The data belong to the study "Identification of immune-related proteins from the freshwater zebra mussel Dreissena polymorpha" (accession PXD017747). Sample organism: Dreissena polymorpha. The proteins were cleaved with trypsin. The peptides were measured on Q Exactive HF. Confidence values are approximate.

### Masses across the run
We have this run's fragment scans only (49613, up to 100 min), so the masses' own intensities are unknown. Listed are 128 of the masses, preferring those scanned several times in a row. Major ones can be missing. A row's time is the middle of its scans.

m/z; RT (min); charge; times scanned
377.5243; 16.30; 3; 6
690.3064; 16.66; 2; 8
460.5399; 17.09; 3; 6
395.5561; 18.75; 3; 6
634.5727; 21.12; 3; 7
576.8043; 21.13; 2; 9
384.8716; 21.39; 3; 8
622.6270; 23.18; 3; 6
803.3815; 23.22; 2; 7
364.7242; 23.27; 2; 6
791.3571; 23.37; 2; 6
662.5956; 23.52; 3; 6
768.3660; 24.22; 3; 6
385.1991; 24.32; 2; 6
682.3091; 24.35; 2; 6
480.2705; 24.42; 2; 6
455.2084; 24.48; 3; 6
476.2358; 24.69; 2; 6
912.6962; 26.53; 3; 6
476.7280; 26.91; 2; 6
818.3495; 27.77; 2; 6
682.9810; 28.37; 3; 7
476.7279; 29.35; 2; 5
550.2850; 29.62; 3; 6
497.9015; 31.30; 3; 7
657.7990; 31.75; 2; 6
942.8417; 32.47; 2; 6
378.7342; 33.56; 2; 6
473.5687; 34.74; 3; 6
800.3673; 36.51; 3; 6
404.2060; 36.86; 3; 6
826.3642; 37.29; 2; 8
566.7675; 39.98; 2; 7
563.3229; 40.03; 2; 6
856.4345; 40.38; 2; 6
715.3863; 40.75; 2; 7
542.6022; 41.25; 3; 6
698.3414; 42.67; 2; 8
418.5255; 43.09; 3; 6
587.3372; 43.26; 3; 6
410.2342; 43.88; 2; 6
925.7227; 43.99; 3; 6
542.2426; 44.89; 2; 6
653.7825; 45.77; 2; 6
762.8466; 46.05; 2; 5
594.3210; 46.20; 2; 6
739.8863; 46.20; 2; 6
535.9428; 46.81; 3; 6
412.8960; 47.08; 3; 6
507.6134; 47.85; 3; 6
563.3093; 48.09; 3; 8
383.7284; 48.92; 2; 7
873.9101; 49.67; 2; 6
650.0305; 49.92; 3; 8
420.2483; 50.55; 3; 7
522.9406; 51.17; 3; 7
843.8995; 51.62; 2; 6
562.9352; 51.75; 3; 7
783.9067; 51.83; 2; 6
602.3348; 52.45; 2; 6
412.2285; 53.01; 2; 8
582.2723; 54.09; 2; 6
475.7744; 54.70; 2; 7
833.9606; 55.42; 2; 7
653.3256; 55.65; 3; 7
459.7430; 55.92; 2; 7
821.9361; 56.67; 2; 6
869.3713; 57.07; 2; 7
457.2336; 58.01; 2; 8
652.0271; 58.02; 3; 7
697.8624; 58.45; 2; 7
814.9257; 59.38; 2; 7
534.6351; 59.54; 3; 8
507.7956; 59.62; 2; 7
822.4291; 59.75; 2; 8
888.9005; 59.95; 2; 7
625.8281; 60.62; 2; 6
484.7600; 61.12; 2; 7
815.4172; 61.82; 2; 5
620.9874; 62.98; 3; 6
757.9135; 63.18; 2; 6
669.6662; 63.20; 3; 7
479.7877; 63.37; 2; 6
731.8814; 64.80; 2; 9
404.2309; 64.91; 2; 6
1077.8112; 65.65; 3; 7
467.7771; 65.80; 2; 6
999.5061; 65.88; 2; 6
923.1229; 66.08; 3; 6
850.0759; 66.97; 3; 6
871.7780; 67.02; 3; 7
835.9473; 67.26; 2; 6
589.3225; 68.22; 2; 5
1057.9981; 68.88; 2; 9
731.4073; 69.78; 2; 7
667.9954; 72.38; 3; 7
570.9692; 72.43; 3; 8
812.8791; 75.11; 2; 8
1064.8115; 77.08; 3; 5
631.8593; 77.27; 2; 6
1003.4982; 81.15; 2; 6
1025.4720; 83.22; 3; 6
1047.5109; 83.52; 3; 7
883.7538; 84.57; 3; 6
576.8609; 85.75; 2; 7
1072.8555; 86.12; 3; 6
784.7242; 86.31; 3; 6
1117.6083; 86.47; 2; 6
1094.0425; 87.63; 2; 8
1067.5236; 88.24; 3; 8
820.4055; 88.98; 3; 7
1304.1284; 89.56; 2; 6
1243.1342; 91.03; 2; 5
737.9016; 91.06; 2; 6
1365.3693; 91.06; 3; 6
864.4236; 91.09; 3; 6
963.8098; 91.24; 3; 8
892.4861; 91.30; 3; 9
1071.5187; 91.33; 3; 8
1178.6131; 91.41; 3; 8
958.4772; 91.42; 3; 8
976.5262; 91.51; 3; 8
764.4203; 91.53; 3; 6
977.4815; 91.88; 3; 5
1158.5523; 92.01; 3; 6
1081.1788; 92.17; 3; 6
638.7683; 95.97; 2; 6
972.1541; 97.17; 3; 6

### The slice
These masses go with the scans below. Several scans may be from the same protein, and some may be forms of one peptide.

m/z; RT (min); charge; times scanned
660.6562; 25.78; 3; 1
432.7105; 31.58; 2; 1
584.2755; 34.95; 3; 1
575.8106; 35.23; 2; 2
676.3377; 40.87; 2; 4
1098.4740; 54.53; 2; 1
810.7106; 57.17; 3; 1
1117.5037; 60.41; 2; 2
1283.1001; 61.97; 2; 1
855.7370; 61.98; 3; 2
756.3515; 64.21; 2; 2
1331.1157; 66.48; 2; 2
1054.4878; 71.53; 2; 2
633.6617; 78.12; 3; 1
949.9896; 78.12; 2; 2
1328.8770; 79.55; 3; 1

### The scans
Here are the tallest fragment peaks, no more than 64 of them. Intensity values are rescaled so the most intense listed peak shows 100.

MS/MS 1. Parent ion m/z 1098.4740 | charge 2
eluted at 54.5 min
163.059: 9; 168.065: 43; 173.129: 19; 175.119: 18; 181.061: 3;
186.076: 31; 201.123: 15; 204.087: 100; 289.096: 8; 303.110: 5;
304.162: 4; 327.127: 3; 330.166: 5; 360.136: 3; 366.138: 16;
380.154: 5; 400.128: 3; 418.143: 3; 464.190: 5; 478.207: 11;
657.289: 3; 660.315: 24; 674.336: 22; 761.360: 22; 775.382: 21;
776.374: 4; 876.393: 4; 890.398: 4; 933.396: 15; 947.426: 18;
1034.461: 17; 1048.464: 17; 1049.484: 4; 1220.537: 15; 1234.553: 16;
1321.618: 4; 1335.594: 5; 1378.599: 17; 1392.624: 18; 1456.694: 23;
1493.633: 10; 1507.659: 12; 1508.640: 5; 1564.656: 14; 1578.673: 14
Ion assignments:
ion	m/z
a2	173.129
y1	175.119
b2	201.123
y2	304.162
b3	330.166
C[+57.0215]QA internal	360.136
EC[+57.0215]Q-H2O internal	400.128
EC[+57.0215]Q internal	418.143
y3	478.207
y5	674.336
y6	775.382
y7	890.398
y8	947.426
y9	1048.464
y10	1234.553
y11	1335.594
y12	1392.624
y13	1507.659
y14	1578.673
Matches:
* SIEC[+57.0215]QADGTWTGDTPVC[+71.0371]ER (confidence 90%)
Source protein: Sushi, von Willebrand factor type A, EGF and pentraxin domain-containing protein 1 (DPMN_082738, A0A9D3Y9T2)

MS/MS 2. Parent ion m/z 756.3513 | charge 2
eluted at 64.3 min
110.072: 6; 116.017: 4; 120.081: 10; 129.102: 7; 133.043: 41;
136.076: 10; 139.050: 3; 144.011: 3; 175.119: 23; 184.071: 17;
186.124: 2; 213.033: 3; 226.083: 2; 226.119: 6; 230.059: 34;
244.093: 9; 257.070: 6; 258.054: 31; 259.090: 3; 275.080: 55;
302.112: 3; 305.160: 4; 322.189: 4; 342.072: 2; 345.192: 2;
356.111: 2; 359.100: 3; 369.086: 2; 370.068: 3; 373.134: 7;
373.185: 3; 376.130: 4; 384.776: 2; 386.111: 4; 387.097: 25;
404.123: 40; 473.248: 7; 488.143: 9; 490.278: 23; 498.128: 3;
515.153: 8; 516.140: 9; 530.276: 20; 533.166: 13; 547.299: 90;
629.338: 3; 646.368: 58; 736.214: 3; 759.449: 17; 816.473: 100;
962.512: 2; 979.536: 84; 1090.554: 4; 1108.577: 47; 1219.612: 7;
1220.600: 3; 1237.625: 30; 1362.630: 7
Ion assignments:
ion	m/z
immonium F	120.081
a1	133.043
immonium Y	136.076
y1	175.119
NE-H2O internal	226.083
GPA internal	226.119
NE internal	244.093
b2-H2O	257.070
b2-NH3	258.054
b2	275.080
y2-NH3	305.160
y2	322.189
NEE internal	373.134
GPAF internal	373.185
a3	376.130
b3-H2O	386.111
b3-NH3	387.097
b3	404.123
y4-NH3	473.248
y4	490.278
b4-H2O	515.153
b4-NH3	516.140
y5-NH3	530.276
b4	533.166
y5	547.299
y6-NH3	629.338
y6	646.368
y7	759.449
y8	816.473
y9-NH3	962.512
y9	979.536
y10	1108.577
y11-H2O	1219.612
y11-NH3	1220.600
y11	1237.625
Matches:
* C[+57.0215]NEEYGLVGPAFR (confidence 99%)
Source protein: Sushi, von Willebrand factor type A, EGF and pentraxin domain-containing protein 1 (DPMN_082738, A0A9D3Y9T2)

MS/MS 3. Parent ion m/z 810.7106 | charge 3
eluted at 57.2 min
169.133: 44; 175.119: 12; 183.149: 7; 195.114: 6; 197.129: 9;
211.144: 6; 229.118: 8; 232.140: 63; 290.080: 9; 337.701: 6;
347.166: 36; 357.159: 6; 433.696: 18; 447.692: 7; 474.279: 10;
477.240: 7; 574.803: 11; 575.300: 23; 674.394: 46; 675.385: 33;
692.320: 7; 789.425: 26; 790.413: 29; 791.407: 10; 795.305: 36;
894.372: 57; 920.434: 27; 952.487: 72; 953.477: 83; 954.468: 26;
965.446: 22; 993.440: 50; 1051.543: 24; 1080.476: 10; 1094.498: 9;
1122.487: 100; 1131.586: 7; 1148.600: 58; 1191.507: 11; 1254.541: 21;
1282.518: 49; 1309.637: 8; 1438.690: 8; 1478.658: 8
Ion assignments:
ion	m/z
PV-CO internal	169.133
y1	175.119
PV internal	197.129
EV internal	229.118
y2	232.140
C[+57.0215]E internal	290.080
y6^2+	337.701
C[+57.0215]PV internal	357.159
b7^2+	447.692
y4	474.279
y10^2+	574.803
y6	674.394
y7	789.425
b6	795.305
b7	894.372
y8	952.487
a8	965.446
b8	993.440
y9	1051.543
a9	1094.498
b9	1122.487
y10-NH3	1131.586
y10	1148.600
b10	1282.518
b12	1478.658
Matches:
* SDFRC[+57.0215]EVVEC[+57.0215]PVYDSLKNGR (confidence 99%)
Source protein: Sushi, von Willebrand factor type A, EGF and pentraxin domain-containing protein 1 (DPMN_082738, A0A9D3Y9T2)

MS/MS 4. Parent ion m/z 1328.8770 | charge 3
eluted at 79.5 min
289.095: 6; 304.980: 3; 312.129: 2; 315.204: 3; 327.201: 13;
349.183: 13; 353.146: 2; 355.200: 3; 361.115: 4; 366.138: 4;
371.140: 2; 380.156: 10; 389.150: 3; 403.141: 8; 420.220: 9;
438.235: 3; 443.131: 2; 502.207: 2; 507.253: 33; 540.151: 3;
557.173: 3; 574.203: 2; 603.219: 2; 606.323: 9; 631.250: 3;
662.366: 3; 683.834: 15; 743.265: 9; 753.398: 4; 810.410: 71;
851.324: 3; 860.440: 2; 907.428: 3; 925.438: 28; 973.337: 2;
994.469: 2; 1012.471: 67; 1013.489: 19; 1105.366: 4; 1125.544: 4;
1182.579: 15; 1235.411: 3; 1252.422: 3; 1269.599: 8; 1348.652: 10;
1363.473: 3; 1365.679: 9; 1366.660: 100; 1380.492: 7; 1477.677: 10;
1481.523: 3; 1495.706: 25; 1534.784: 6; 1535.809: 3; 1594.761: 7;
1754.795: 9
Ion assignments:
ion	m/z
b3	289.095
y3	349.183
PSGI internal	355.200
C[+57.0215]AE internal	361.115
C[+57.0215]VE-H2O internal	371.140
C[+57.0215]VE internal	389.150
b4	403.141
y4	420.220
b5-NH3	443.131
NQC[+57.0215]V internal	502.207
y5	507.253
b6-NH3	557.173
b6	574.203
y6	606.323
y14^2+	683.834
b7-NH3	743.265
y7	753.398
y8	810.410
y9-H2O	907.428
y9	925.438
y10-H2O	994.469
y10	1012.471
b10	1105.366
y11	1125.544
y12	1182.579
b11-NH3	1235.411
b11	1252.422
y13	1269.599
y14-H2O	1348.652
b12-NH3	1363.473
y14	1366.660
b12	1380.492
y15-H2O	1477.677
b13	1481.523
y15	1495.706
y16	1594.761
y17	1754.795
Matches:
* C[+57.0215]GANGNWDDDFQTFC[+57.0215]AENQC[+57.0215]VEPSGISN[+0.9840]GFVSASSR (confidence 99%)
Source protein: Sushi, von Willebrand factor type A, EGF and pentraxin domain-containing protein 1 (DPMN_082738, A0A9D3Y9T2)

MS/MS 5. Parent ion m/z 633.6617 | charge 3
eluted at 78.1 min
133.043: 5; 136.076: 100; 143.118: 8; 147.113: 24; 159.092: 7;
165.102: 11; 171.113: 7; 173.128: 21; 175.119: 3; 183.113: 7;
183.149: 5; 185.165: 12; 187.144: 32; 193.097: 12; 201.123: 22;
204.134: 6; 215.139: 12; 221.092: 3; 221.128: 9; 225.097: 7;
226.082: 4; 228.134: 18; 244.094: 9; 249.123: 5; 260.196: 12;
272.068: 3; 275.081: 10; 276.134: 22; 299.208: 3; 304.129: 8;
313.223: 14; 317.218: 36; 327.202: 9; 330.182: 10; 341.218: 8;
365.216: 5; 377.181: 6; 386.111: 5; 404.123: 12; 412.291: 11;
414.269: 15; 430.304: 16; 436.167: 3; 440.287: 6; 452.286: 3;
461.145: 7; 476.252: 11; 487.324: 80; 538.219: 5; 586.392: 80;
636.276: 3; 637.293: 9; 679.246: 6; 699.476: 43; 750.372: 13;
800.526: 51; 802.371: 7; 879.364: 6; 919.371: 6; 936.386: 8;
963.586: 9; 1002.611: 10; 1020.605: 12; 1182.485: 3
Ion assignments:
ion	m/z
immonium C(cam)	133.043
immonium Y	136.076
GL-CO internal	143.118
y1	147.113
GL internal	171.113
a2	173.128
b2-H2O	183.113
TL-CO internal	187.144
GY-CO internal	193.097
b2	201.123
TL internal	215.139
GY internal	221.092
TF-CO internal	221.128
NE-H2O internal	226.082
GLG internal	228.134
NE internal	244.094
TF internal	249.123
y2	260.196
C[+57.0215]N internal	275.081
FQ internal	276.134
y3-H2O	299.208
y3	317.218
VGLG internal	327.202
b3-H2O	330.182
GLGL internal	341.218
TFQ internal	377.181
C[+57.0215]NE-H2O internal	386.111
C[+57.0215]NE internal	404.123
y4-H2O	412.291
y4	430.304
FQC[+57.0215] internal	436.167
C[+57.0215]NEG internal	461.145
b4	476.252
y5	487.324
y6	586.392
b5	636.276
y7	699.476
y8	800.526
b7	879.364
b8	936.386
y9	963.586
y10	1020.605
b10-H2O	1182.485
Matches:
* VTFQC[+57.0215]NEGYTLVGLGLK (confidence 99%)
Source protein: Sushi, von Willebrand factor type A, EGF and pentraxin domain-containing protein 1 (DPMN_082738, A0A9D3Y9T2)

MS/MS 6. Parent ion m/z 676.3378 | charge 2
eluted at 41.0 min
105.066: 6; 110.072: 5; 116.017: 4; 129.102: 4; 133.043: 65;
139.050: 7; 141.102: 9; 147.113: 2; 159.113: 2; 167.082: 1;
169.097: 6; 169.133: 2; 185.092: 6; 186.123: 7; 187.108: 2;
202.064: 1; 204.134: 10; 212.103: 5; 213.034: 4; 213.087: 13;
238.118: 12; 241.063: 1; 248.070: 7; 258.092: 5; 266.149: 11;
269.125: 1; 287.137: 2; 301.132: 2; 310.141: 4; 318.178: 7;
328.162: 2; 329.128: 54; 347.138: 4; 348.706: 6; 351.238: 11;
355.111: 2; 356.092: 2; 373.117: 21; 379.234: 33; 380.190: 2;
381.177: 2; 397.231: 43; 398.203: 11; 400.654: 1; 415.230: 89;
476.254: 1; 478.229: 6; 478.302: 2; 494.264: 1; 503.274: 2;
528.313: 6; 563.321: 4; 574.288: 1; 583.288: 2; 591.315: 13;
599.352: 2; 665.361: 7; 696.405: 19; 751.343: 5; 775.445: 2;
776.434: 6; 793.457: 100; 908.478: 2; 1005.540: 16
Ion assignments:
ion	m/z
y1-H2O	129.102
immonium C(cam)	133.043
y1	147.113
a2	159.113
b2-H2O	169.097
PD-CO internal	185.092
y2-H2O	186.123
b2	187.108
y2	204.134
PN internal	212.103
PD internal	213.087
SC[+57.0215] internal	248.070
C[+57.0215]P internal	258.092
PPA internal	266.149
PNG internal	269.125
PDP internal	310.141
y3	318.178
b3-H2O	329.128
b3	347.138
y7^2+	348.706
C[+57.0215]PD internal	373.117
PPAI internal	379.234
DPPA internal	381.177
y8^2+	397.231
y4-NH3	398.203
y4	415.230
PDPPA internal	478.229
y10-H2O^2+	494.264
y10^2+	503.274
y5	528.313
y11-H2O^2+	574.288
y11^2+	583.288
PDPPAI internal	591.315
y6	599.352
y7	696.405
y8-NH3	776.434
y8	793.457
y9	908.478
y10	1005.540
Matches:
* VSC[+57.0215]PDPPAIPNGK (confidence 99%)
Source protein: Sushi, von Willebrand factor type A, EGF and pentraxin domain-containing protein 1 (DPMN_082738, A0A9D3Y9T2)

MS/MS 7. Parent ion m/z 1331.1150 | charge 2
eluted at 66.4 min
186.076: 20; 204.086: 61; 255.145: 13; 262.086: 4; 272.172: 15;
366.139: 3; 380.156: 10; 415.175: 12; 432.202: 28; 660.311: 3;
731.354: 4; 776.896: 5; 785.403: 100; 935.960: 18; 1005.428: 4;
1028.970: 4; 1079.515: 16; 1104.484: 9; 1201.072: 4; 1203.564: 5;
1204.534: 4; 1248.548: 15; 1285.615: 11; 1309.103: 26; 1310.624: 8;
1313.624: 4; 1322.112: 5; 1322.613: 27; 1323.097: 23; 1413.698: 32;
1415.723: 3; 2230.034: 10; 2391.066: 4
Ion assignments:
ion	m/z
y2-NH3	255.145
b2	262.086
y2	272.172
y3-NH3	415.175
y3	432.202
y5	660.311
y6	731.354
y13-NH3^2+	776.896
y13^2+	785.403
y15^2+	935.960
y8	1005.428
y18^2+	1079.515
y9	1104.484
y10	1203.564
b10	1248.548
precursor-H2O^2+	1322.112
precursor-NH3^2+	1322.613
y12	1413.698
b19	2230.034
Matches:
* TC[+57.0215]LETGEWDRPIVVC[+57.0215]NAVEC[+57.0215]PR (confidence 99%)
Source protein: Sushi, von Willebrand factor type A, EGF and pentraxin domain-containing protein 1 (DPMN_082738, A0A9D3Y9T2)

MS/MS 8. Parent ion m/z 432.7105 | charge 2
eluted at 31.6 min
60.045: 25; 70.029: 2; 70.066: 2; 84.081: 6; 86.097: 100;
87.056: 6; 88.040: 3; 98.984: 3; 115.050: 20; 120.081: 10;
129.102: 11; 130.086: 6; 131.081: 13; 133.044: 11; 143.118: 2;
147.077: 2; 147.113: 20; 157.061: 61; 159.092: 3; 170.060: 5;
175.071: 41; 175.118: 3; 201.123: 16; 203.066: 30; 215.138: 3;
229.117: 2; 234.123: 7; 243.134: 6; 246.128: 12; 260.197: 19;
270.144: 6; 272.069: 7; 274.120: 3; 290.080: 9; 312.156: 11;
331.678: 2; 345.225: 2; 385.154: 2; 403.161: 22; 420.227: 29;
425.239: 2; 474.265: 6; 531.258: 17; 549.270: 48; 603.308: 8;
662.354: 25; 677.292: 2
Ion assignments:
ion	m/z
a1	60.045
immonium K-NH3	84.081
immonium L/I	86.097
immonium D	88.040
y1-H2O	129.102
y1-NH3	130.086
immonium C(cam)	133.044
y1	147.113
a2	175.071
DI-CO internal	201.123
b2	203.066
IE-CO internal	215.138
DI internal	229.117
IE internal	243.134
C[+57.0215]L-CO internal	246.128
y2	260.197
EC[+57.0215]-H2O internal	272.069
C[+57.0215]L internal	274.120
EC[+57.0215] internal	290.080
y5^2+	331.678
IEC[+57.0215]-H2O internal	385.154
IEC[+57.0215] internal	403.161
y3	420.227
y4-H2O	531.258
y4	549.270
y5	662.354
Matches:
* SDIEC[+57.0215]LK (confidence 99%)
Source protein: Sushi, von Willebrand factor type A, EGF and pentraxin domain-containing protein 1 (DPMN_082738, A0A9D3Y9T2)

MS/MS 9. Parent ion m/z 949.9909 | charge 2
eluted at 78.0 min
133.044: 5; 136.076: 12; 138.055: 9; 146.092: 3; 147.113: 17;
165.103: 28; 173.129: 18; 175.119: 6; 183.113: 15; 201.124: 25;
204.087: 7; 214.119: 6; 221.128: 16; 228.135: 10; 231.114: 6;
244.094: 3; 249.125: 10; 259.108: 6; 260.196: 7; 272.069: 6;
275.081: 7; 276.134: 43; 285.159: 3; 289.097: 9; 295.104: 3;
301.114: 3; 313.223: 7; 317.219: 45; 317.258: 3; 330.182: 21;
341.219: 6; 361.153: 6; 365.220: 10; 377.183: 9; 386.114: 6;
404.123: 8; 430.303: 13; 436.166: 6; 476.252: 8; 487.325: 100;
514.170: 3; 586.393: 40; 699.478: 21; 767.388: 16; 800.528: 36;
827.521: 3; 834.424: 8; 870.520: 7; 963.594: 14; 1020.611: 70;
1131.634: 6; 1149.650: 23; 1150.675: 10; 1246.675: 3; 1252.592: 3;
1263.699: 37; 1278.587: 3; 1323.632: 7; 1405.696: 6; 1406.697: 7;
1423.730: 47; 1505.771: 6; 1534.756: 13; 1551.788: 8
Same neutral mass as scan 5, in a different charge state and at about the same time. The peaks in common include scan 5's y3, y4, y5, y6, y7, y8, y9 and y10.
Ion assignments:
ion	m/z
immonium C(cam)	133.044
immonium Y	136.076
y1	147.113
a2	173.129
b2-H2O	183.113
b2	201.124
TF-CO internal	221.128
GLG internal	228.135
TF-H2O internal	231.114
NE internal	244.094
TF internal	249.125
y2	260.196
C[+57.0215]N internal	275.081
FQ internal	276.134
QC[+57.0215] internal	289.097
NEG internal	301.114
y3	317.219
b3-H2O	330.182
GLGL internal	341.219
TFQ internal	377.183
C[+57.0215]NE-H2O internal	386.114
C[+57.0215]NE internal	404.123
y4	430.303
FQC[+57.0215] internal	436.166
b4	476.252
y5	487.325
y6	586.393
y7	699.478
y14-H2O^2+	767.388
y8	800.528
y9	963.594
y10	1020.611
y11-H2O	1131.634
y11	1149.650
y12-NH3	1246.675
y12	1263.699
y13-NH3	1406.697
y13	1423.730
y14-NH3	1534.756
y14	1551.788
Matches:
* VTFQC[+57.0215]NEGYTLVGLGLK (confidence 99%)
Source protein: Sushi, von Willebrand factor type A, EGF and pentraxin domain-containing protein 1 (DPMN_082738, A0A9D3Y9T2)

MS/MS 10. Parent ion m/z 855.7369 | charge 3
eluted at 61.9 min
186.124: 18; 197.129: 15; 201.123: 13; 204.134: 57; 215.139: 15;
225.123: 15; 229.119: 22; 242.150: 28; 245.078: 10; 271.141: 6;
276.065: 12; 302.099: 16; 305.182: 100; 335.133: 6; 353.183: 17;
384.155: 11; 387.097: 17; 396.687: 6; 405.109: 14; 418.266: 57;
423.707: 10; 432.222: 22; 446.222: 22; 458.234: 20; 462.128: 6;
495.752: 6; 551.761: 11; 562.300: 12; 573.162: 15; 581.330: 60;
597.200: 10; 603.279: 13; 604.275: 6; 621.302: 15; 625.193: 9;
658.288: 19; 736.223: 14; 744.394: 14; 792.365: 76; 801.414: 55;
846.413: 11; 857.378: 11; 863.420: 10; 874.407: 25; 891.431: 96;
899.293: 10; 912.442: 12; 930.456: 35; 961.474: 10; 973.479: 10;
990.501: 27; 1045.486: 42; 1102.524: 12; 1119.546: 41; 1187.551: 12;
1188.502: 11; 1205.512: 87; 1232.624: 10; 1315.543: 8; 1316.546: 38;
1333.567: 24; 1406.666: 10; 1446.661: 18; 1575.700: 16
Ion assignments:
ion	m/z
y2-H2O	186.124
LT-H2O internal	197.129
y4-NH3^2+	201.123
y2	204.134
LT internal	215.139
VE internal	229.119
LQ internal	242.150
DE internal	245.078
GNV internal	271.141
C[+57.0215]D internal	276.065
DEG internal	302.099
y3	305.182
YGN internal	335.133
GYY internal	384.155
C[+57.0215]DE-H2O internal	387.097
b8^2+	396.687
C[+57.0215]DE internal	405.109
y4	418.266
b9^2+	446.222
b5	458.234
C[+57.0215]DEG internal	462.128
b10^2+	495.752
b11-NH3^2+	551.761
y5	581.330
b6-NH3	604.275
b6	621.302
y11-H2O^2+	658.288
y6	744.394
b8	792.365
y7	801.414
b9-NH3	874.407
b9	891.431
y8-H2O	912.442
y8	930.456
b10-NH3	973.479
b10	990.501
y9	1045.486
b11-NH3	1102.524
b11	1119.546
y10-NH3	1188.502
y10	1205.512
b12	1232.624
y11-NH3	1316.546
y11	1333.567
y12	1446.661
y13	1575.700
Matches:
* ASGNKYGNVVELQC[+57.0215]DEGYYLTGK (confidence 99%)
Source protein: Sushi, von Willebrand factor type A, EGF and pentraxin domain-containing protein 1 (DPMN_082738, A0A9D3Y9T2)

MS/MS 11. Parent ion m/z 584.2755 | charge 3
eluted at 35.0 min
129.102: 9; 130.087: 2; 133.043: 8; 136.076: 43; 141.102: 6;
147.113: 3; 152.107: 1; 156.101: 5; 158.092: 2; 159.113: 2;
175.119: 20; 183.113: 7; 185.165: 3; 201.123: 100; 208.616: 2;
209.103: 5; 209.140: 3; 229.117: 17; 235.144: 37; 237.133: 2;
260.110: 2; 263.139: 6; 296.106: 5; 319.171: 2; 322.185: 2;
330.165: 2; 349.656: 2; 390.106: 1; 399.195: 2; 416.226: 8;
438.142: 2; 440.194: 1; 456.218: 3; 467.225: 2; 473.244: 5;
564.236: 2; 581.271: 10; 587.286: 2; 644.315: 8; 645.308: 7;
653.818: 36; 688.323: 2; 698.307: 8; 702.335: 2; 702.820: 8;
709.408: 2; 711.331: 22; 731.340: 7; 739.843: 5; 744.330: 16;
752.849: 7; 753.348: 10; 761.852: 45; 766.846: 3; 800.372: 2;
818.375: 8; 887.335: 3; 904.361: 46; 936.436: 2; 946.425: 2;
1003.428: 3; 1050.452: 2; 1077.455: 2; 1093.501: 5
Ion assignments:
ion	m/z
y1-NH3	158.092
y1	175.119
a2	201.123
y4^2+	208.616
b2	229.117
y3	319.171
b3	330.165
y4-NH3	399.195
y4	416.226
y5-NH3	456.218
b8^2+	467.225
y5	473.244
y6	587.286
y7	644.315
y13-NH3^2+	645.308
y13^2+	653.818
y14-H2O^2+	702.335
y14-NH3^2+	702.820
y14^2+	711.331
y8	731.340
y15-H2O^2+	752.849
y15-NH3^2+	753.348
y15^2+	761.852
y9-H2O	800.372
y9	818.375
y10	946.425
b9-NH3	1003.428
y11	1093.501
Matches:
* DLTN[+0.9840]GRFQSSGNGPGSR (confidence 99%)
Source protein: Sushi, von Willebrand factor type A, EGF and pentraxin domain-containing protein 1 (DPMN_082738, A0A9D3Y9T2)

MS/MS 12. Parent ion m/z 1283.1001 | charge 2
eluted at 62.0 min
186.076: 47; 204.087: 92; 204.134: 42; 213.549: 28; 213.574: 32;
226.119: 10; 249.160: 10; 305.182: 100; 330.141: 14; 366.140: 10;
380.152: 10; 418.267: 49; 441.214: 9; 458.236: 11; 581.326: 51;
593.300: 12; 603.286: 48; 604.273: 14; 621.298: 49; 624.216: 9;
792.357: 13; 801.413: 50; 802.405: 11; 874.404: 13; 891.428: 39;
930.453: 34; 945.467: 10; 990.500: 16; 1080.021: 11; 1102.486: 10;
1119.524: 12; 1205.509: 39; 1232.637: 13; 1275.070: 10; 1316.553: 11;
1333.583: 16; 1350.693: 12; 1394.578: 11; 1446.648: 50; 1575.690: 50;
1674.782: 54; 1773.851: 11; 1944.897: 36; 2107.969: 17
The same neutral mass as scan 10, in a different charge state and at about the same time. The peaks in common include that scan's y4, y5, y7, y8, y10, y11, y12 and y13.
Ion assignments:
ion	m/z
y2	204.134
y3	305.182
b4	330.141
y4	418.267
b5-NH3	441.214
b5	458.236
y5	581.326
a6	593.300
b6-H2O	603.286
b6-NH3	604.273
b6	621.298
b8	792.357
y7	801.413
b9-NH3	874.404
b9	891.428
y8	930.453
b10	990.500
b11	1119.524
y10	1205.509
b12	1232.637
y11-NH3	1316.553
y11	1333.583
y12	1446.648
y13	1575.690
y14	1674.782
y15	1773.851
y17	1944.897
y18	2107.969
Matches:
* ASGNKYGNVVELQC[+57.0215]DEGYYLTGK (confidence 99%)
Source protein: Sushi, von Willebrand factor type A, EGF and pentraxin domain-containing protein 1 (DPMN_082738, A0A9D3Y9T2)

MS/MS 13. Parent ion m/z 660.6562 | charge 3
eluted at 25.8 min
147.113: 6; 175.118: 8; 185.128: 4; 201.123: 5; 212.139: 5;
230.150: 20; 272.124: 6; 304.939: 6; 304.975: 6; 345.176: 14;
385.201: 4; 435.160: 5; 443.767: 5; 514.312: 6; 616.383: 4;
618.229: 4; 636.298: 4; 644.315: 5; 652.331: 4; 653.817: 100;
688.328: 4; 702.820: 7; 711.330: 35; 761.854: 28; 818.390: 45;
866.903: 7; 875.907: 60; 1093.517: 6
Relative to scan 11, the neutral mass is about 229.14 Da heavier. Shared peaks include scan 11's y1, y7, y9, y11, y13^2+, y14^2+ and y15^2+.
Ion assignments:
ion	m/z
y1	175.118
b2-H2O	212.139
b2	230.150
b3	345.176
y7	644.315
y13^2+	653.817
b13-H2O^2+	688.328
y14-NH3^2+	702.820
y14^2+	711.330
y15^2+	761.854
y9	818.390
y17-H2O^2+	866.903
y17^2+	875.907
y11	1093.517
Matches:
* TKDLTN[+0.9840]GRFQSSGNGPGSR (confidence 98%)
Source protein: Sushi, von Willebrand factor type A, EGF and pentraxin domain-containing protein 1 (DPMN_082738, A0A9D3Y9T2)

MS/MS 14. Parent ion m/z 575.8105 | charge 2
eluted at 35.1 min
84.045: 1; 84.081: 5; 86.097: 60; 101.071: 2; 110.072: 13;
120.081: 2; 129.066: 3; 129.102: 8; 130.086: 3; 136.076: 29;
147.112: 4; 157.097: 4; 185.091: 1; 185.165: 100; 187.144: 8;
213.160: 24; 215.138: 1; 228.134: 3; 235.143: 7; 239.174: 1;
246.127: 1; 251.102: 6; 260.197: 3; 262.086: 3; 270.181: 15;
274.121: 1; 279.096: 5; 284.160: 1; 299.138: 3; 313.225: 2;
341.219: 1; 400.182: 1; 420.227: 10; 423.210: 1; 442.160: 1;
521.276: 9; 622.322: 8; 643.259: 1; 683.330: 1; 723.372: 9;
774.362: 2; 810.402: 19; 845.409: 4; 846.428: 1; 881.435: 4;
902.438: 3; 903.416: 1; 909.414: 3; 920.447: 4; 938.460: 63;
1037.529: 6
Ion assignments:
ion	m/z
immonium K-NH3	84.081
immonium L/I	86.097
GA-CO internal	101.071
GA internal	129.066
y1-H2O	129.102
y1-NH3	130.086
y1	147.112
VG internal	157.097
a2	185.165
b2	213.160
VGA internal	228.134
C[+57.0215]L-CO internal	246.127
y2	260.197
TC[+57.0215] internal	262.086
b3	270.181
C[+57.0215]L internal	274.121
a4	313.225
b4	341.219
y3	420.227
y4	521.276
y5	622.322
y6	723.372
y7	810.402
y8	881.435
y9-H2O	920.447
y9	938.460
y10	1037.529
Matches:
* LVGASTTTC[+57.0215]LK (confidence 99%)
Source protein: Sushi, von Willebrand factor type A, EGF and pentraxin domain-containing protein 1 (DPMN_082738, A0A9D3Y9T2)

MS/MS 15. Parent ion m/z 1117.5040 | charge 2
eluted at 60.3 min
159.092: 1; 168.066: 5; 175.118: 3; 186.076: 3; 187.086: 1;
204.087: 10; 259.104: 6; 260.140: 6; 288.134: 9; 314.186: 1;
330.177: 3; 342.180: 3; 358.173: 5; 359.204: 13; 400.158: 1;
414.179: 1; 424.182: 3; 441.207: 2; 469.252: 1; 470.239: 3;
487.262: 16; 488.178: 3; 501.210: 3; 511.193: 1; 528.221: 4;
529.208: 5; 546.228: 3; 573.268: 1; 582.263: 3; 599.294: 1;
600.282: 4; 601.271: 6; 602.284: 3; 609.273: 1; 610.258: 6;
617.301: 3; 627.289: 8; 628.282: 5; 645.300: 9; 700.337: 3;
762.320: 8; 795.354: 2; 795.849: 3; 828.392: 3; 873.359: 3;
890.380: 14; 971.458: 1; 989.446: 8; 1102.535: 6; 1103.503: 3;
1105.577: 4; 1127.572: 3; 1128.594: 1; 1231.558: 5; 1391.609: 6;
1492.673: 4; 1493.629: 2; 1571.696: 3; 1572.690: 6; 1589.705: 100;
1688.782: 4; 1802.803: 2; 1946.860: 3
Ion assignments:
ion	m/z
immonium W	159.092
y1	175.118
SGN internal	259.104
a2	260.140
b2	288.134
y3-NH3	342.180
SGNV internal	358.173
y3	359.204
b4-H2O	414.179
y4-H2O	469.252
y4-NH3	470.239
y4	487.262
PTC[+57.0215]E internal	488.178
b5-H2O	528.221
b5-NH3	529.208
b5	546.228
y5	602.284
a6	617.301
b6-H2O	627.289
b6-NH3	628.282
b6	645.300
PTC[+57.0215]ELV internal	700.337
y6	762.320
y13^2+	795.354
y13^2+ 13C	795.849
y7-NH3	873.359
y7	890.380
y8	989.446
y9	1102.535
y10	1231.558
y11	1391.609
y12	1492.673
y13-H2O	1571.696
y13-NH3	1572.690
y13	1589.705
y14	1688.782
y15	1802.803
y17	1946.860
Matches:
* TWSGNVPTC[+57.0215]ELVQC[+57.0215]DQPSR (confidence 99%)
Source protein: Sushi, von Willebrand factor type A, EGF and pentraxin domain-containing protein 1 (DPMN_082738, A0A9D3Y9T2)

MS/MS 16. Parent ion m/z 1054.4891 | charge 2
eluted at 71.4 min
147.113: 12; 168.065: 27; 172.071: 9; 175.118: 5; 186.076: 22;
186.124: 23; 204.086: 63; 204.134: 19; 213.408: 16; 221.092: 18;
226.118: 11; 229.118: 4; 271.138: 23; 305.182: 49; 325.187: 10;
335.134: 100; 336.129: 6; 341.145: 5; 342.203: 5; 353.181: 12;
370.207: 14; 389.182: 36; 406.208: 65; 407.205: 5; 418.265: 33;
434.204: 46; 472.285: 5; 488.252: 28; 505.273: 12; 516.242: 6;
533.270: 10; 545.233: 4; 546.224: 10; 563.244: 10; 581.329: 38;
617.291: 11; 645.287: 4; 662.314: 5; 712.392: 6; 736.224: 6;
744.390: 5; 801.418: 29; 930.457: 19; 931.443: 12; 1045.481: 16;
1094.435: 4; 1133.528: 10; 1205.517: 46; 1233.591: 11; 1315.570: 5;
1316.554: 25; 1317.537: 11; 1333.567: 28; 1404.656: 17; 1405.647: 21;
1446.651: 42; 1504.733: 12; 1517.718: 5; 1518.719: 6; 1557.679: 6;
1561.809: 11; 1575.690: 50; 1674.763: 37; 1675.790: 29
Compared with scan 12, this peptide measures about 457.22 Da lighter. Recurring here: that scan's y5, y7, y8, y10, y11, y12, y13 and y14. Shifted by that mass: that scan's b8 to 335.134 (b3 here), b9 to 434.204 (b4 here), b10 to 533.270 (b5 here), b11 to 662.314 (b6 here).
Ion assignments:
ion	m/z
y1	147.113
GN internal	172.071
y2-H2O	186.124
y2	204.134
b2	221.092
VE internal	229.118
GNV internal	271.138
y3	305.182
b3	335.134
VEL internal	342.203
GNVV internal	370.207
a4	406.208
y4	418.265
b4	434.204
a5	505.273
b5-NH3	516.242
b5	533.270
y5	581.329
b6-NH3	645.287
b6	662.314
y6	744.390
y7	801.418
y8	930.457
y9	1045.481
y10	1205.517
y11-H2O	1315.570
y11-NH3	1316.554
y11	1333.567
y12	1446.651
y13-H2O	1557.679
y13	1575.690
y14	1674.763
Matches:
* YGNVVELQC[+57.0215]DEGYYLTGK (confidence 99%)
Source protein: Sushi, von Willebrand factor type A, EGF and pentraxin domain-containing protein 1 (DPMN_082738, A0A9D3Y9T2)

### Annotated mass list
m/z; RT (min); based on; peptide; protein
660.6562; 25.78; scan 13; TKDLTN[+0.9840]GRFQSSGNGPGSR; Sushi, von Willebrand factor type A, EGF and pentraxin domain-containing protein 1 (A0A9D3Y9T2)
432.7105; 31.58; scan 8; SDIEC[+57.0215]LK; Sushi, von Willebrand factor type A, EGF and pentraxin domain-containing protein 1 (A0A9D3Y9T2)
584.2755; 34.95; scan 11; DLTN[+0.9840]GRFQSSGNGPGSR; Sushi, von Willebrand factor type A, EGF and pentraxin domain-containing protein 1 (A0A9D3Y9T2)
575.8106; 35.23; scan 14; LVGASTTTC[+57.0215]LK; Sushi, von Willebrand factor type A, EGF and pentraxin domain-containing protein 1 (A0A9D3Y9T2)
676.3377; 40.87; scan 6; VSC[+57.0215]PDPPAIPNGK; Sushi, von Willebrand factor type A, EGF and pentraxin domain-containing protein 1 (A0A9D3Y9T2)
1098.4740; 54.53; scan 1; SIEC[+57.0215]QADGTWTGDTPVC[+71.0371]ER; Sushi, von Willebrand factor type A, EGF and pentraxin domain-containing protein 1 (A0A9D3Y9T2)
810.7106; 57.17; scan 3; SDFRC[+57.0215]EVVEC[+57.0215]PVYDSLKNGR; Sushi, von Willebrand factor type A, EGF and pentraxin domain-containing protein 1 (A0A9D3Y9T2)
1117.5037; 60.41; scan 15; TWSGNVPTC[+57.0215]ELVQC[+57.0215]DQPSR; Sushi, von Willebrand factor type A, EGF and pentraxin domain-containing protein 1 (A0A9D3Y9T2)
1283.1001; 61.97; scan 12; ASGNKYGNVVELQC[+57.0215]DEGYYLTGK; Sushi, von Willebrand factor type A, EGF and pentraxin domain-containing protein 1 (A0A9D3Y9T2)
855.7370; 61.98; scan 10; ASGNKYGNVVELQC[+57.0215]DEGYYLTGK; Sushi, von Willebrand factor type A, EGF and pentraxin domain-containing protein 1 (A0A9D3Y9T2)
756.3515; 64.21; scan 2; C[+57.0215]NEEYGLVGPAFR; Sushi, von Willebrand factor type A, EGF and pentraxin domain-containing protein 1 (A0A9D3Y9T2)
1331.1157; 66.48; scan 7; TC[+57.0215]LETGEWDRPIVVC[+57.0215]NAVEC[+57.0215]PR; Sushi, von Willebrand factor type A, EGF and pentraxin domain-containing protein 1 (A0A9D3Y9T2)
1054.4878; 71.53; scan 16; YGNVVELQC[+57.0215]DEGYYLTGK; Sushi, von Willebrand factor type A, EGF and pentraxin domain-containing protein 1 (A0A9D3Y9T2)
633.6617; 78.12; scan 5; VTFQC[+57.0215]NEGYTLVGLGLK; Sushi, von Willebrand factor type A, EGF and pentraxin domain-containing protein 1 (A0A9D3Y9T2)
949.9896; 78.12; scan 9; VTFQC[+57.0215]NEGYTLVGLGLK; Sushi, von Willebrand factor type A, EGF and pentraxin domain-containing protein 1 (A0A9D3Y9T2)
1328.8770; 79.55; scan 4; C[+57.0215]GANGNWDDDFQTFC[+57.0215]AENQC[+57.0215]VEPSGISN[+0.9840]GFVSASSR; Sushi, von Willebrand factor type A, EGF and pentraxin domain-containing protein 1 (A0A9D3Y9T2)

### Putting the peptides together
- Scans 1, 2, 3, 4, 5, 6, 7, 8, 9, 10, 11, 12, 13, 14, 15 and 16: 14 peptides of Sushi, von Willebrand factor type A, EGF and pentraxin domain-containing protein 1 (DPMN_082738, A0A9D3Y9T2). These scans cover residues 2309-2327, 2363-2384, 2413-2423, 2533-2551, 2637-2649, 2672-2707, 2726-2738, 2777-2783, 2839-2858, 2861-2883 and 2888-2923 of its 3661 residues.